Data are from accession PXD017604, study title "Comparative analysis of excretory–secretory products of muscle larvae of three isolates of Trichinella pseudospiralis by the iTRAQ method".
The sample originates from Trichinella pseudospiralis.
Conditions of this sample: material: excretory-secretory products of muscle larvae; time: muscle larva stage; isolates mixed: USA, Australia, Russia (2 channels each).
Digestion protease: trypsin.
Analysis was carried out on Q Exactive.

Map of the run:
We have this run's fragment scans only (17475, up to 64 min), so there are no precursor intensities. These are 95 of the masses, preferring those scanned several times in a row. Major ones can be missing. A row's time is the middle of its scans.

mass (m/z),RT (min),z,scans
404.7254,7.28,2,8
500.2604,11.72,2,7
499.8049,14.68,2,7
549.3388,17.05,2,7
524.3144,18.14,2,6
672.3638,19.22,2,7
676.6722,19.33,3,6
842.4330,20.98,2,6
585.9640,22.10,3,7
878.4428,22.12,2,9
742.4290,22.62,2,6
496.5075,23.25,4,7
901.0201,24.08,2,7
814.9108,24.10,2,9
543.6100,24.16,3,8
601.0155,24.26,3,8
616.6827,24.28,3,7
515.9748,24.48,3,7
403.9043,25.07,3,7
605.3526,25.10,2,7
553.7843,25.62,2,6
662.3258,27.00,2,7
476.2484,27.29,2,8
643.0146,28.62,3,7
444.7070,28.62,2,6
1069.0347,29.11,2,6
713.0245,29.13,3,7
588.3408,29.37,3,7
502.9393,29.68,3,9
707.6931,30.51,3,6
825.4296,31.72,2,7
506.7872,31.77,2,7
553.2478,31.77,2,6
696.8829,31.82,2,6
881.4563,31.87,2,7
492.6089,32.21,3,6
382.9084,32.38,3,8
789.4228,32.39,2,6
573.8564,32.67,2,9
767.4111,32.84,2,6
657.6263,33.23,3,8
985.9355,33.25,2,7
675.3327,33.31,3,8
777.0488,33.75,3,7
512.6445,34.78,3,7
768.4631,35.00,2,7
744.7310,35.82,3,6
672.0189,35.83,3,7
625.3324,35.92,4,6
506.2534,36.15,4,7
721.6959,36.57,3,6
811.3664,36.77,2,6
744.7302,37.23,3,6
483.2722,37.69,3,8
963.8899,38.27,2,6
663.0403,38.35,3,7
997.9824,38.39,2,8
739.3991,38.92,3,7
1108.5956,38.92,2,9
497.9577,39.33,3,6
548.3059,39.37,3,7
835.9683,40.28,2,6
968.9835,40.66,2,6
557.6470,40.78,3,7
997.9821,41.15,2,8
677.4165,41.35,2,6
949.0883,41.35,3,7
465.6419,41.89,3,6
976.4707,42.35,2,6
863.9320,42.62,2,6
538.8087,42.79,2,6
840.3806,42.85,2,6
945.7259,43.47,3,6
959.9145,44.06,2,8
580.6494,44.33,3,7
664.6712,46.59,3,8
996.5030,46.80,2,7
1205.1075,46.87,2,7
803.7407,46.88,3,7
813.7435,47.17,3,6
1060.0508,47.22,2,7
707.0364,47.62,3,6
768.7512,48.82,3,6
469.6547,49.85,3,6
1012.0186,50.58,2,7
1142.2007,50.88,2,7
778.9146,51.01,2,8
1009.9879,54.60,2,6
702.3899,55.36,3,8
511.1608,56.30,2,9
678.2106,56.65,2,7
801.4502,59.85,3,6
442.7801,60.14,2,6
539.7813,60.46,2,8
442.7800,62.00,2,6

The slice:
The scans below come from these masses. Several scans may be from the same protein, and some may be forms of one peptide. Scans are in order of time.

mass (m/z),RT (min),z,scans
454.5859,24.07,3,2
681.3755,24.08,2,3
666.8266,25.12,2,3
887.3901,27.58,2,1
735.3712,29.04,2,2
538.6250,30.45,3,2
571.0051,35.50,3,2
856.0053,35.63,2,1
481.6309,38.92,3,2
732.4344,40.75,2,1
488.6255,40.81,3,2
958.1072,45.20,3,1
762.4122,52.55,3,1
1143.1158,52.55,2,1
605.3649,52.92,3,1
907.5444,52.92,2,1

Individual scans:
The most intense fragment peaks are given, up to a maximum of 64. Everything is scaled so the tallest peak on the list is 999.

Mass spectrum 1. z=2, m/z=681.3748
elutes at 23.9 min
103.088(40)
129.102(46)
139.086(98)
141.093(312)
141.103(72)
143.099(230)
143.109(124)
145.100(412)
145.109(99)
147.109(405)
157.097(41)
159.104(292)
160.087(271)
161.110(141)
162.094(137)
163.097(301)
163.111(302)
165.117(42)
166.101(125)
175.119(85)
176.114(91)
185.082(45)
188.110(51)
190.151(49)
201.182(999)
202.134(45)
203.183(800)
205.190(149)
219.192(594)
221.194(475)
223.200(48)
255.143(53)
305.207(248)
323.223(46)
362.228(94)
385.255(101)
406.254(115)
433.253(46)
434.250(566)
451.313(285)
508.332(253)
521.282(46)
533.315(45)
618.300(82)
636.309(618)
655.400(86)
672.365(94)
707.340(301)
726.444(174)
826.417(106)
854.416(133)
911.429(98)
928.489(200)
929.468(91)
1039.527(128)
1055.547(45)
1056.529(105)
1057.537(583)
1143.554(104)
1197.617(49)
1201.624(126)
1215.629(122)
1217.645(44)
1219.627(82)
Labelled peaks:
305.207: whole tag
406.254: a_1
434.250: b_1
451.313: y_1
508.332: y_2
521.282: b_2
618.300: b_3-18
636.309: b_3
655.400: y_3
672.365: parent-18^2
707.340: b_4
726.444: y_4
826.417: a_5
854.416: b_5
911.429: b_6
928.489: y_6
Sequence: [iTRAQ8plex]-ESDAFGK[iTRAQ8plex], probability 0.99

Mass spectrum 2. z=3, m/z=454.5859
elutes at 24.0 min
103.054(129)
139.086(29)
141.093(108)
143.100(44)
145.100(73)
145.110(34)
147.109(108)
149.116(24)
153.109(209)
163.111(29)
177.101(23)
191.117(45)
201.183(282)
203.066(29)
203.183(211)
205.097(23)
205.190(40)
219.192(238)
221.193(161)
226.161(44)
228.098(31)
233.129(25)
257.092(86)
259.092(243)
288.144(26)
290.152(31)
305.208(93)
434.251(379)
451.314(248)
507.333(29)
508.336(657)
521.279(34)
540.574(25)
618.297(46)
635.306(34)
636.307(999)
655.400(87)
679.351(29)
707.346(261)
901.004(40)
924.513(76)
The same neutral mass as scan 1, in a different charge state and at about the same time. Recurring here: that scan's b_1, b_2, b_3, b_4, y_1, y_2 and y_3.
Labelled peaks:
177.101: int FG-28
205.097: int FG
226.161: y_1^2
305.208: whole tag
434.251: b_1
451.314: y_1
508.336: y_2
521.279: b_2
618.297: b_3-18
636.307: b_3
655.400: y_3
679.351: a_4
707.346: b_4
Sequence: [iTRAQ8plex]-ESDAFGK[iTRAQ8plex], probability 0.99

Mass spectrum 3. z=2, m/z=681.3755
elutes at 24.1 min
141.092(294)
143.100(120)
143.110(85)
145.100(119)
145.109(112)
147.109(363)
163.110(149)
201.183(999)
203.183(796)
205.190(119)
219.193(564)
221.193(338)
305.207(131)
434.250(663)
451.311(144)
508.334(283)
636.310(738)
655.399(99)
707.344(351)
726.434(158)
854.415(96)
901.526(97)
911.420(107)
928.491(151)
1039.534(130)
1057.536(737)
Same neutral mass as scan 2, in a different charge state and at about the same time. The peaks in common include that scan's b_1, b_3, b_4, y_1, y_2 and y_3.
Labelled peaks:
305.207: whole tag
434.250: b_1
451.311: y_1
508.334: y_2
636.310: b_3
655.399: y_3
707.344: b_4
726.434: y_4
854.415: b_5
911.420: b_6
928.491: y_6
Sequence: [iTRAQ8plex]-ESDAFGK[iTRAQ8plex], probability 0.99

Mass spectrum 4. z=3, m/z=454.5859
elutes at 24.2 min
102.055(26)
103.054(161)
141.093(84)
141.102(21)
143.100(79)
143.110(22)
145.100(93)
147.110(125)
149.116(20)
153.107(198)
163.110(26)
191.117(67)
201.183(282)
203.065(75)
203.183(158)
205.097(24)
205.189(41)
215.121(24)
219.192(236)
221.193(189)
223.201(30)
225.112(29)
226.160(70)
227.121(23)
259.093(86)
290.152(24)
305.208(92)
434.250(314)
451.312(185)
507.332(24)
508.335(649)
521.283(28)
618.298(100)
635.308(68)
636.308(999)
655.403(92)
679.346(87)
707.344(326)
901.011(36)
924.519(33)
The same precursor as scan 2 and at about the same time. The peaks in common include scan 2's b_1, b_2, b_3, b_4, y_1, y_1^2, y_2 and y_3.
Labelled peaks:
102.055: imm. E
203.065: int SD
205.097: int FG
226.160: y_1^2
305.208: whole tag
434.250: b_1
451.312: y_1
508.335: y_2
521.283: b_2
618.298: b_3-18
636.308: b_3
655.403: y_3
679.346: a_4
707.344: b_4
Sequence: [iTRAQ8plex]-ESDAFGK[iTRAQ8plex], probability 0.99

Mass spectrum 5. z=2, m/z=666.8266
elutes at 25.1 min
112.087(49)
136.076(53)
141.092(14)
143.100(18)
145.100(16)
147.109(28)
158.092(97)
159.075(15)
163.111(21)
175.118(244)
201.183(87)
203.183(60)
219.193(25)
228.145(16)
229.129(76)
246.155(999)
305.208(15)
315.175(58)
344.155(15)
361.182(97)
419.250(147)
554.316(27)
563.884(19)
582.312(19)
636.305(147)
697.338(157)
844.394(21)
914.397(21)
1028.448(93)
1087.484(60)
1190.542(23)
Labelled peaks: nothing assigned
Sequence: no peptide assigned

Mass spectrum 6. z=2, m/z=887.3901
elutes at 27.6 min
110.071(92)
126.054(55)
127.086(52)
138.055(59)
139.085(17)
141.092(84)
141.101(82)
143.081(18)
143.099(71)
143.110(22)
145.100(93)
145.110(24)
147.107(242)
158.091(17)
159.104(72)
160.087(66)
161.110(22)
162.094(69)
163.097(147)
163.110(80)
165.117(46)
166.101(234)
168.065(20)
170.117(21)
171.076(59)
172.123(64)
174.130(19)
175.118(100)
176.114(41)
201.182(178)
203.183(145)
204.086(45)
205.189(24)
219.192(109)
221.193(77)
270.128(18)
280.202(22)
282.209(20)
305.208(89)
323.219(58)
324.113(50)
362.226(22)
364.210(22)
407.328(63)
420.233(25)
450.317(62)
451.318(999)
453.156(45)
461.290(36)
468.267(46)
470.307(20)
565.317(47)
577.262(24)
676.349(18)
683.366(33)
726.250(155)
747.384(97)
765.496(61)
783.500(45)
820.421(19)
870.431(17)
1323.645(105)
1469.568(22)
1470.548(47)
Labelled peaks:
110.071: imm. H
158.091: y_1-17
175.118: y_1
324.113: y_2
453.156: y_3
683.366: b_3
726.250: y_6
820.421: b_4
Sequence: [iTRAQ8plex]-YTNHLDGTDEC[Methylthio]R, probability 0.90

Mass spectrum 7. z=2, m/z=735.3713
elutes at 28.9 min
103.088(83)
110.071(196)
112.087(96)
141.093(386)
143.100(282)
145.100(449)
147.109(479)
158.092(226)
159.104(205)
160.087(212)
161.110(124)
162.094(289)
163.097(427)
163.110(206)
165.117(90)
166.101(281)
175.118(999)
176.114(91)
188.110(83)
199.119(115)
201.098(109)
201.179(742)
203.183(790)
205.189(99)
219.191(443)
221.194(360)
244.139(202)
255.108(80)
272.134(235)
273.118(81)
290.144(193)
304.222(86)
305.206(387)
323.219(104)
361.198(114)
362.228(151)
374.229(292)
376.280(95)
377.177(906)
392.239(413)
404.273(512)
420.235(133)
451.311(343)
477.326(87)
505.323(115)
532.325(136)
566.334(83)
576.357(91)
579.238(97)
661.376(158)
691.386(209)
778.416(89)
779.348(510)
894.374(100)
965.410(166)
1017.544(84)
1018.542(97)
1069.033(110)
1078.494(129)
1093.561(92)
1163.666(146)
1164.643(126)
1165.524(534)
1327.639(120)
Labelled peaks:
112.087: imm. R-17
158.092: y_1-17
175.118: y_1
272.134: y_2-18
273.118: y_2-17
290.144: y_2
377.177: y_3
392.239: b_1
477.326: a_2
505.323: b_2
576.357: b_3
579.238: y_5
691.386: b_4
778.416: b_5
779.348: y_7
894.374: y_8
965.410: y_9
1078.494: y_10
1093.561: b_8
Sequence: [iTRAQ8plex]-SIADSLSDSN[Deamidated]R, probability 0.99

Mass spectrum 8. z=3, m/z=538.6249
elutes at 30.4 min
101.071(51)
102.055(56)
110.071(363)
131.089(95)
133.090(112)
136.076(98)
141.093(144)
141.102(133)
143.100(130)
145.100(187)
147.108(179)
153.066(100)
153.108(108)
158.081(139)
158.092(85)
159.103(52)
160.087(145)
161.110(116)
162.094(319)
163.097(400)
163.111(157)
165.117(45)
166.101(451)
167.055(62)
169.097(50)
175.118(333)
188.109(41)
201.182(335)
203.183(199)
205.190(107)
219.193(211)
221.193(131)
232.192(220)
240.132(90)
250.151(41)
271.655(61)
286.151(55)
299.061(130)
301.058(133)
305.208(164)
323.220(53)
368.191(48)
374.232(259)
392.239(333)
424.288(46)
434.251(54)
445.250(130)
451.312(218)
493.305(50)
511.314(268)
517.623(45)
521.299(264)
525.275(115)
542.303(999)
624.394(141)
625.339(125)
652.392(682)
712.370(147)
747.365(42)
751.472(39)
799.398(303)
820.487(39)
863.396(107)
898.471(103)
Labelled peaks:
101.071: imm. Q
158.092: y_1-17
175.118: y_1
240.132: int PAA
271.655: y_5^2
286.151: y_2-17
368.191: int PAAQ
392.239: b_1
445.250: y_4
511.314: a_2
521.299: b_2-18
525.275: y_5-17
542.303: y_5
624.394: a_3
625.339: y_6-64
652.392: b_3
712.370: y_7-64
751.472: b_4
799.398: y_8-64
820.487: b_5-18
863.396: y_8
898.471: y_9-64
Sequence: [iTRAQ8plex]-SFIVSSM[Oxidation]PAAQR, probability 0.99

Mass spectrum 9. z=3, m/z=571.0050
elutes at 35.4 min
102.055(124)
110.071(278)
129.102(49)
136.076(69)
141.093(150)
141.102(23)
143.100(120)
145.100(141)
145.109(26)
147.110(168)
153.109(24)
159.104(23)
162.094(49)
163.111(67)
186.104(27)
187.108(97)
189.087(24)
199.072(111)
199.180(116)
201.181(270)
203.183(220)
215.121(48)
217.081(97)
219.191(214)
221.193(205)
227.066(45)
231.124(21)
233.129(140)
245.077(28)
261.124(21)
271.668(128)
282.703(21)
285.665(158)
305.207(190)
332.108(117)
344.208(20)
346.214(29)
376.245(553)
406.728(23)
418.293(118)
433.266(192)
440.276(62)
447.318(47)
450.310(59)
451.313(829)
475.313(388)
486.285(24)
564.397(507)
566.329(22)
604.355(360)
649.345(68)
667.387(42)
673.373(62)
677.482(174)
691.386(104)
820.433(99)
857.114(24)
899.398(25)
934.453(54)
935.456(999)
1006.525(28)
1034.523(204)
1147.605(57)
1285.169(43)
Labelled peaks:
102.055: imm. E
189.087: int ES-28
199.072: int ES-18
217.081: int ES
227.066: int ED-18
245.077: int ED
282.703: y_2^2
332.108: int SED
376.245: b_1
447.318: a_2
451.313: y_1
475.313: b_2
564.397: y_2
604.355: b_3
673.373: b_4-18
677.482: y_3
691.386: b_4
820.433: b_5
935.456: b_6
1006.525: a_7
1034.523: b_7
1147.605: b_8
Sequence: [iTRAQ8plex]-AVESEDVLIK[iTRAQ8plex], probability 0.99

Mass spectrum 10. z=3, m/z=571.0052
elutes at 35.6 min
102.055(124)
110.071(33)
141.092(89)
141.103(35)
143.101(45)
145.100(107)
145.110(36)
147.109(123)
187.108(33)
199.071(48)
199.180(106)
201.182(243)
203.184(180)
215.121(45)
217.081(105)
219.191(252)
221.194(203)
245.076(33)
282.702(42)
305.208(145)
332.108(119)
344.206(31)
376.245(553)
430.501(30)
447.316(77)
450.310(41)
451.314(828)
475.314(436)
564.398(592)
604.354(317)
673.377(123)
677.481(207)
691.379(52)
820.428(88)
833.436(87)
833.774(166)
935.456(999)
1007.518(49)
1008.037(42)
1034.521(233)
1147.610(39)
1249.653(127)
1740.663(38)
The same precursor as scan 9 and at about the same time. Shared peaks include that scan's b_5, b_6, b_7, b_8, y_1, y_2, y_2^2 and y_3.
Labelled peaks:
102.055: imm. E
199.071: int ES-18
217.081: int ES
245.076: int ED
282.702: y_2^2
305.208: whole tag
332.108: int SED
376.245: b_1
447.316: a_2
451.314: y_1
475.314: b_2
564.398: y_2
604.354: b_3
673.377: b_4-18
677.481: y_3
691.379: b_4
820.428: b_5
935.456: b_6
1034.521: b_7
1147.610: b_8
Sequence: [iTRAQ8plex]-AVESEDVLIK[iTRAQ8plex], probability 0.99

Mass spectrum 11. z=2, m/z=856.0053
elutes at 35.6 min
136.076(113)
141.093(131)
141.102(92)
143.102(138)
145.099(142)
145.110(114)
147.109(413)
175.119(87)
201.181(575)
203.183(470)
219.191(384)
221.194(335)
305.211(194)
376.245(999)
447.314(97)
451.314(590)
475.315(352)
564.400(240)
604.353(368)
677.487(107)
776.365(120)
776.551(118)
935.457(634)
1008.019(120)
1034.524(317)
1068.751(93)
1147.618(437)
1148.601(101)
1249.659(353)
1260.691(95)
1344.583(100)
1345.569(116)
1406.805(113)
Same neutral mass as scan 10, in a different charge state and at about the same time. The peaks in common include that scan's b_2, b_3, b_6, b_7, b_8, y_1, y_2 and y_3.
Labelled peaks:
305.211: whole tag
376.245: b_1
447.314: a_2
451.314: y_1
475.315: b_2
564.400: y_2
604.353: b_3
677.487: y_3
776.551: y_4
935.457: b_6
1034.524: b_7
1147.618: b_8
1260.691: b_9
Sequence: [iTRAQ8plex]-AVESEDVLIK[iTRAQ8plex], probability 0.99

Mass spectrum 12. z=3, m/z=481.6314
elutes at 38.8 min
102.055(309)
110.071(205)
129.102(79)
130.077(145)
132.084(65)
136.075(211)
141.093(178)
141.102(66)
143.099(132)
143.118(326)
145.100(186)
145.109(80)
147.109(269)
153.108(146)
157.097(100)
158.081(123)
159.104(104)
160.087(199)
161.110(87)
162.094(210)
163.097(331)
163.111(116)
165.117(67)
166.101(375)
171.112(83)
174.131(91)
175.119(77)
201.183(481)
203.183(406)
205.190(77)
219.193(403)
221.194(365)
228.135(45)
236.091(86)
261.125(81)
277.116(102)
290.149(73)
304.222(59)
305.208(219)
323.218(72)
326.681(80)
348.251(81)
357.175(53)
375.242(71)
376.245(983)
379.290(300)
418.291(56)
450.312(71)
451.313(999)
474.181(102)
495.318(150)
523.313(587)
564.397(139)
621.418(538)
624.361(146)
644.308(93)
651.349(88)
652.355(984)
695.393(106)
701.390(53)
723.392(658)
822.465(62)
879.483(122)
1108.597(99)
Labelled peaks:
102.055: imm. E
129.102: int VG-28
143.118: int AV-28
157.097: int VG
171.112: int AV
277.116: int FE
305.208: whole tag
348.251: a_1
357.175: int EAVG
376.245: b_1
451.313: y_1
495.318: a_2
523.313: b_2
564.397: y_2
621.418: y_3
624.361: a_3
652.355: b_3
695.393: a_4
723.392: b_4
822.465: b_5
879.483: b_6
Sequence: [iTRAQ8plex]-AFEAVGLK[iTRAQ8plex], probability 0.99

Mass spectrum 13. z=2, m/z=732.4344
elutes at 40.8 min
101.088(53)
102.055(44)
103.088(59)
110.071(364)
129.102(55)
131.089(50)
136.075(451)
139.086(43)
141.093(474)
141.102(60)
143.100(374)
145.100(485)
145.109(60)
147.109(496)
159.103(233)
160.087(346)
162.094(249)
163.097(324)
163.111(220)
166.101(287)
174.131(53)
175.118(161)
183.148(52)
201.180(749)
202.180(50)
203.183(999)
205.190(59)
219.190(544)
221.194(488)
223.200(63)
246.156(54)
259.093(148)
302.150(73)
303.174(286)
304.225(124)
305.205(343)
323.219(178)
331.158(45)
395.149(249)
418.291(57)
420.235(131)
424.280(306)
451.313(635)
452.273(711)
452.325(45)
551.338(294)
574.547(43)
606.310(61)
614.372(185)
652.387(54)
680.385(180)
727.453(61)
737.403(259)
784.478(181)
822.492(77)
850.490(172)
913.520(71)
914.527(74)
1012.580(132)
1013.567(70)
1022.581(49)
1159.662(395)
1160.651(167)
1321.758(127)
Labelled peaks:
102.055: imm. E
136.075: imm. Y
424.280: a_1
451.313: y_1
452.273: b_1
551.338: b_2
614.372: y_2
652.387: a_3
680.385: b_3
727.453: y_3
737.403: b_4
784.478: y_4
822.492: a_5
850.490: b_5
913.520: y_5
914.527: y_5 M+1
1012.580: y_6
1013.567: b_6
Sequence: [iTRAQ8plex]-FVEGLYK[iTRAQ8plex], probability 0.99

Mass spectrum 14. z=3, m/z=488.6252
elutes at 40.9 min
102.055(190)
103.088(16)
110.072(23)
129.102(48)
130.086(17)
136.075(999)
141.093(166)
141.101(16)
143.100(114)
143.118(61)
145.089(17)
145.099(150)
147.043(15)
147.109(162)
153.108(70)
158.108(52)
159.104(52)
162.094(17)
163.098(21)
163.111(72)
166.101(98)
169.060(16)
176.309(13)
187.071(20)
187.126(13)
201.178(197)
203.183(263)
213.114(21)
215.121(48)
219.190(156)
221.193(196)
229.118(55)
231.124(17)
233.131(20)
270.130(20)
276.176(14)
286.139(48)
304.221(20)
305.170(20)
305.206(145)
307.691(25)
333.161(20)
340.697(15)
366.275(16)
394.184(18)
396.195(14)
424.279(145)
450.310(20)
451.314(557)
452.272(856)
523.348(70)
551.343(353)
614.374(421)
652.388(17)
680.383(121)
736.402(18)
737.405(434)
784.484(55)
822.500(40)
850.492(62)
Same neutral mass as scan 13, in a different charge state and at about the same time. Shared peaks include that scan's b_1, b_2, b_3, b_4, b_5, y_1, y_2 and y_4.
Labelled peaks:
102.055: imm. E
136.075: imm. Y
169.060: int EG-18
187.071: int EG
229.118: int VE
307.691: y_2^2
424.279: a_1
451.314: y_1
452.272: b_1
523.348: a_2
551.343: b_2
614.374: y_2
652.388: a_3
680.383: b_3
737.405: b_4
784.484: y_4
822.500: a_5
850.492: b_5
Sequence: [iTRAQ8plex]-FVEGLYK[iTRAQ8plex], probability 0.98

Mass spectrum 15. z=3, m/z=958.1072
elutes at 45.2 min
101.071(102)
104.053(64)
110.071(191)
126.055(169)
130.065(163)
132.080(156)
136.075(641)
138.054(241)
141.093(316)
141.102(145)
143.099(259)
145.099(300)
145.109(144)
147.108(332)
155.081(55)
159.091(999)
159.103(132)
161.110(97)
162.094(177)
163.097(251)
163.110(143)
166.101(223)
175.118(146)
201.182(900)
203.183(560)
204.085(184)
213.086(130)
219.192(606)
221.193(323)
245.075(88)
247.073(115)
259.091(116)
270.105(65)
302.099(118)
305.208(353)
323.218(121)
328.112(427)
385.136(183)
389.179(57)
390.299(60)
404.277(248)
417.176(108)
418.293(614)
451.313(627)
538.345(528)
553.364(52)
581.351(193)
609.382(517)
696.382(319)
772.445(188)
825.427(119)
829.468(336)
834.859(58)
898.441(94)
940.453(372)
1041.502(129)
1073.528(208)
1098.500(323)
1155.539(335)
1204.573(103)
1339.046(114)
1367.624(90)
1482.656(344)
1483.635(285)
Labelled peaks:
104.053: imm. M
136.075: imm. Y
155.081: int GP
159.091: imm. W
213.086: int PD
245.075: int DE
247.073: int MD
270.105: int GPD
302.099: int DEG
305.208: whole tag
328.112: int PDD
390.299: a_1
418.293: b_1
451.313: y_1
538.345: y_2
553.364: a_2
581.351: b_2
609.382: y_3
696.382: b_3
772.445: y_4
825.427: b_4
829.468: y_5
940.453: b_5
1041.502: b_6
1073.528: y_7
1098.500: b_7
1155.539: b_8
1204.573: y_8
1367.624: b_10
1482.656: b_11
Sequence: [iTRAQ8plex]-LYDEDTGGPDDWMDEGYASK[iTRAQ8plex], probability 0.99

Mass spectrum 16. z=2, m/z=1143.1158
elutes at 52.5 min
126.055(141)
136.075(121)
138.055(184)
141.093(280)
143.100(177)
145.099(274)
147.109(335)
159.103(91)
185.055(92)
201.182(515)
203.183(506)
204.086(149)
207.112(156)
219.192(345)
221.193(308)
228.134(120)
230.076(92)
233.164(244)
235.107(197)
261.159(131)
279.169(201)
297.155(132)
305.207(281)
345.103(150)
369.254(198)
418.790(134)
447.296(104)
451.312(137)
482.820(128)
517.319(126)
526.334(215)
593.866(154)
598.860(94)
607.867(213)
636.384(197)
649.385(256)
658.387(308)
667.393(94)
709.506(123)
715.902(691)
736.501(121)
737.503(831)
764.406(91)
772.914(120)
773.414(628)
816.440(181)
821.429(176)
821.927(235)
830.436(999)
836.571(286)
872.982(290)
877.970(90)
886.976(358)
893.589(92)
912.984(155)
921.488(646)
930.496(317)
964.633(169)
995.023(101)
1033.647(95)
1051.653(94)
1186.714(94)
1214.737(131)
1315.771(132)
Labelled peaks:
136.075: imm. Y
207.112: int SF-28
230.076: int DN
235.107: int SF
261.159: y_2-18
279.169: y_2
305.207: whole tag
345.103: int N[Deamidated]DN
649.385: b_7-18^2
658.387: b_7^2
709.506: a_1
715.902: b_8^2
737.503: b_1
764.406: b_9-18^2
773.414: b_9^2
821.429: b_10-18^2
821.927: b_10-17^2
830.436: b_10^2
836.571: b_2
877.970: b_11-18^2
886.976: b_11^2
893.589: b_3
921.488: b_12-18^2
930.496: b_12^2
964.633: b_4
995.023: b_13-18^2
1033.647: b_5-18
1051.653: b_5
1214.737: b_6
1315.771: b_7
Sequence: [iTRAQ8plex]-K[iTRAQ8plex]VGASYTN[Deamidated]DNLSFLF, probability 0.98

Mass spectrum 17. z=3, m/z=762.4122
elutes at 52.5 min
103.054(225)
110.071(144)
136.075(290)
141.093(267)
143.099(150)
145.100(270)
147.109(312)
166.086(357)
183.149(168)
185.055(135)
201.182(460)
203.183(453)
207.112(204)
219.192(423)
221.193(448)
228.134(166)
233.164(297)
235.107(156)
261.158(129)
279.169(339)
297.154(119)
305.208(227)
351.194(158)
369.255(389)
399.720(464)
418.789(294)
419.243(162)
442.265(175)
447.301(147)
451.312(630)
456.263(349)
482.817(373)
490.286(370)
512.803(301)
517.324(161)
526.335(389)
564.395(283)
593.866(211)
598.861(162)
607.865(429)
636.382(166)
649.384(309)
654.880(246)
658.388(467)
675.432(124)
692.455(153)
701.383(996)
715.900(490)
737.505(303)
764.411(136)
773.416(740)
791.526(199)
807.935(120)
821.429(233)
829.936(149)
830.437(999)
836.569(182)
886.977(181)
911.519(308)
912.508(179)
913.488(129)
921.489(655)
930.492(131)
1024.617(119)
The same neutral mass as scan 16, at another charge and at about the same time. Shared peaks include scan 16's b_2, b_7^2, b_8^2, b_9^2, b_10^2, b_11^2, b_12^2 and y_2.
Labelled peaks:
136.075: imm. Y
166.086: y_1
207.112: int SF-28
228.134: int NL
235.107: int SF
261.158: y_2-18
279.169: y_2
305.208: whole tag
369.255: b_1^2
418.789: b_2^2
447.301: b_3^2
482.817: b_4^2
517.324: b_5-18^2
526.335: b_5^2
598.861: b_6-18^2
607.865: b_6^2
649.384: b_7-18^2
658.388: b_7^2
715.900: b_8^2
737.505: b_1
764.411: b_9-18^2
773.416: b_9^2
821.429: b_10-18^2
830.437: b_10^2
836.569: b_2
886.977: b_11^2
921.489: b_12-18^2
930.492: b_12^2
Sequence: [iTRAQ8plex]-K[iTRAQ8plex]VGASYTN[Deamidated]DNLSFLF, probability 0.98

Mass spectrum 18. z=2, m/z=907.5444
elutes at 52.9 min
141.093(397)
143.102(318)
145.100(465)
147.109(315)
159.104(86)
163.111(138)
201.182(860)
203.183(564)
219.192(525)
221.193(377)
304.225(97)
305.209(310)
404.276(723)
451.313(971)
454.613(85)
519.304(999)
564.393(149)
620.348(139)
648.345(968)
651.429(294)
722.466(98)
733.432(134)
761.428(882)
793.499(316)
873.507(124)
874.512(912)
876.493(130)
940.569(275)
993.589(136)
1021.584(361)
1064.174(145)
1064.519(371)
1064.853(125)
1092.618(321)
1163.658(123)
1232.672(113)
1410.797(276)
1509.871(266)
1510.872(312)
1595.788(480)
Labelled peaks:
305.209: whole tag
404.276: b_1
451.313: y_1
519.304: b_2
564.393: y_2
620.348: a_3
648.345: b_3
651.429: y_3
722.466: y_4
733.432: a_4
761.428: b_4
793.499: y_5
874.512: b_5
940.569: y_6
993.589: a_6
1021.584: b_6
1092.618: b_7
1163.658: b_8
1232.672: b_9-18
1410.797: y_10
Sequence: [iTRAQ8plex]-VDELLFAASLK[iTRAQ8plex], probability 0.99

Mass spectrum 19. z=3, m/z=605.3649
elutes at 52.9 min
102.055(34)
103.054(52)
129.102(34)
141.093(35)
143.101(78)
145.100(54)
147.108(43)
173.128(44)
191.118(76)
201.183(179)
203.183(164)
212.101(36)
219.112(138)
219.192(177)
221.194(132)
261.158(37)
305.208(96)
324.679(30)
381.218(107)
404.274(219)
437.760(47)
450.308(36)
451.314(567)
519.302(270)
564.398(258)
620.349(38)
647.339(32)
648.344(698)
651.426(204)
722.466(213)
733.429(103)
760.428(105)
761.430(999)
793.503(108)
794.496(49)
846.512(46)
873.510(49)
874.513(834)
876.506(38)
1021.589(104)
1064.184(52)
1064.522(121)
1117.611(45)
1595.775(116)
The same neutral mass as scan 18, in a different charge state and at about the same time. Recurring here: that scan's b_4, b_5, b_6, y_1, y_2, y_3, y_4 and y_5.
Labelled peaks:
102.055: imm. E
191.118: int FA-28
219.112: int FA
261.158: int LF
305.208: whole tag
404.274: b_1
451.314: y_1
519.302: b_2
564.398: y_2
620.349: a_3
648.344: b_3
651.426: y_3
722.466: y_4
733.429: a_4
761.430: b_4
793.503: y_5
846.512: a_5
874.513: b_5
1021.589: b_6
Sequence: [iTRAQ8plex]-VDELLFAASLK[iTRAQ8plex], probability 0.99

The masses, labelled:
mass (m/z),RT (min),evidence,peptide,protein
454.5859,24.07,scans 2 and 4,[iTRAQ8plex]-ESDAFGK[iTRAQ8plex],Uncharacterized protein (A0A0V1JAJ5)
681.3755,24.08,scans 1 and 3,[iTRAQ8plex]-ESDAFGK[iTRAQ8plex],Uncharacterized protein (A0A0V1JAJ5)
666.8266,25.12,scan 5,not assigned,-
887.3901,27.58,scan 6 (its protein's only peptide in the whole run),[iTRAQ8plex]-YTNHLDGTDEC[Methylthio]R,BPTI-like C-terminal domain-containing protein (A0A0V1F9K2) (rests on one peptide)
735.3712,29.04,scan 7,[iTRAQ8plex]-SIADSLSDSN[Deamidated]R,Uncharacterized protein (A0A0V1JAJ5)
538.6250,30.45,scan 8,[iTRAQ8plex]-SFIVSSM[Oxidation]PAAQR,Uncharacterized protein (A0A0V1JAJ5)
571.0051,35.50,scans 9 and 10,[iTRAQ8plex]-AVESEDVLIK[iTRAQ8plex],Uncharacterized protein (A0A0V0YG12)
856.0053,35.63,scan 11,[iTRAQ8plex]-AVESEDVLIK[iTRAQ8plex],Uncharacterized protein (A0A0V0YG12)
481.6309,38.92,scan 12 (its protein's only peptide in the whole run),[iTRAQ8plex]-AFEAVGLK[iTRAQ8plex],lcp1 (rests on one peptide)
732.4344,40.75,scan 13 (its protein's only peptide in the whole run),[iTRAQ8plex]-FVEGLYK[iTRAQ8plex],"TTR of Bos taurus, a contaminant (rests on one peptide)"
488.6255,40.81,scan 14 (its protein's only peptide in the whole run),[iTRAQ8plex]-FVEGLYK[iTRAQ8plex],"TTR of Bos taurus, a contaminant (rests on one peptide)"
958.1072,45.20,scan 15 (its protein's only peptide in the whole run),[iTRAQ8plex]-LYDEDTGGPDDWMDEGYASK[iTRAQ8plex],ttr-46 (rests on one peptide)
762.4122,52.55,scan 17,[iTRAQ8plex]-K[iTRAQ8plex]VGASYTN[Deamidated]DNLSFLF,Uncharacterized protein (A0A0V1JAJ5)
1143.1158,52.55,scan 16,[iTRAQ8plex]-K[iTRAQ8plex]VGASYTN[Deamidated]DNLSFLF,Uncharacterized protein (A0A0V1JAJ5)
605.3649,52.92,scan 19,[iTRAQ8plex]-VDELLFAASLK[iTRAQ8plex],Uncharacterized protein (A0A0V0YG12)
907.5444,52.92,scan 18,[iTRAQ8plex]-VDELLFAASLK[iTRAQ8plex],Uncharacterized protein (A0A0V0YG12)

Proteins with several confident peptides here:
- Scans 1, 2, 3, 4, 7, 8, 16 and 17: 4 peptides of Uncharacterized protein (T4B_2638, A0A0V1JAJ5). These scans cover residues 28-39, 55-65, 76-82 and 114-128 of its 128 residues.
- Scans 9, 10, 11, 18 and 19: 2 peptides of Uncharacterized protein (T4E_1301, A0A0V0YG12). These scans cover residues 31-40 and 63-73 of its 125 residues.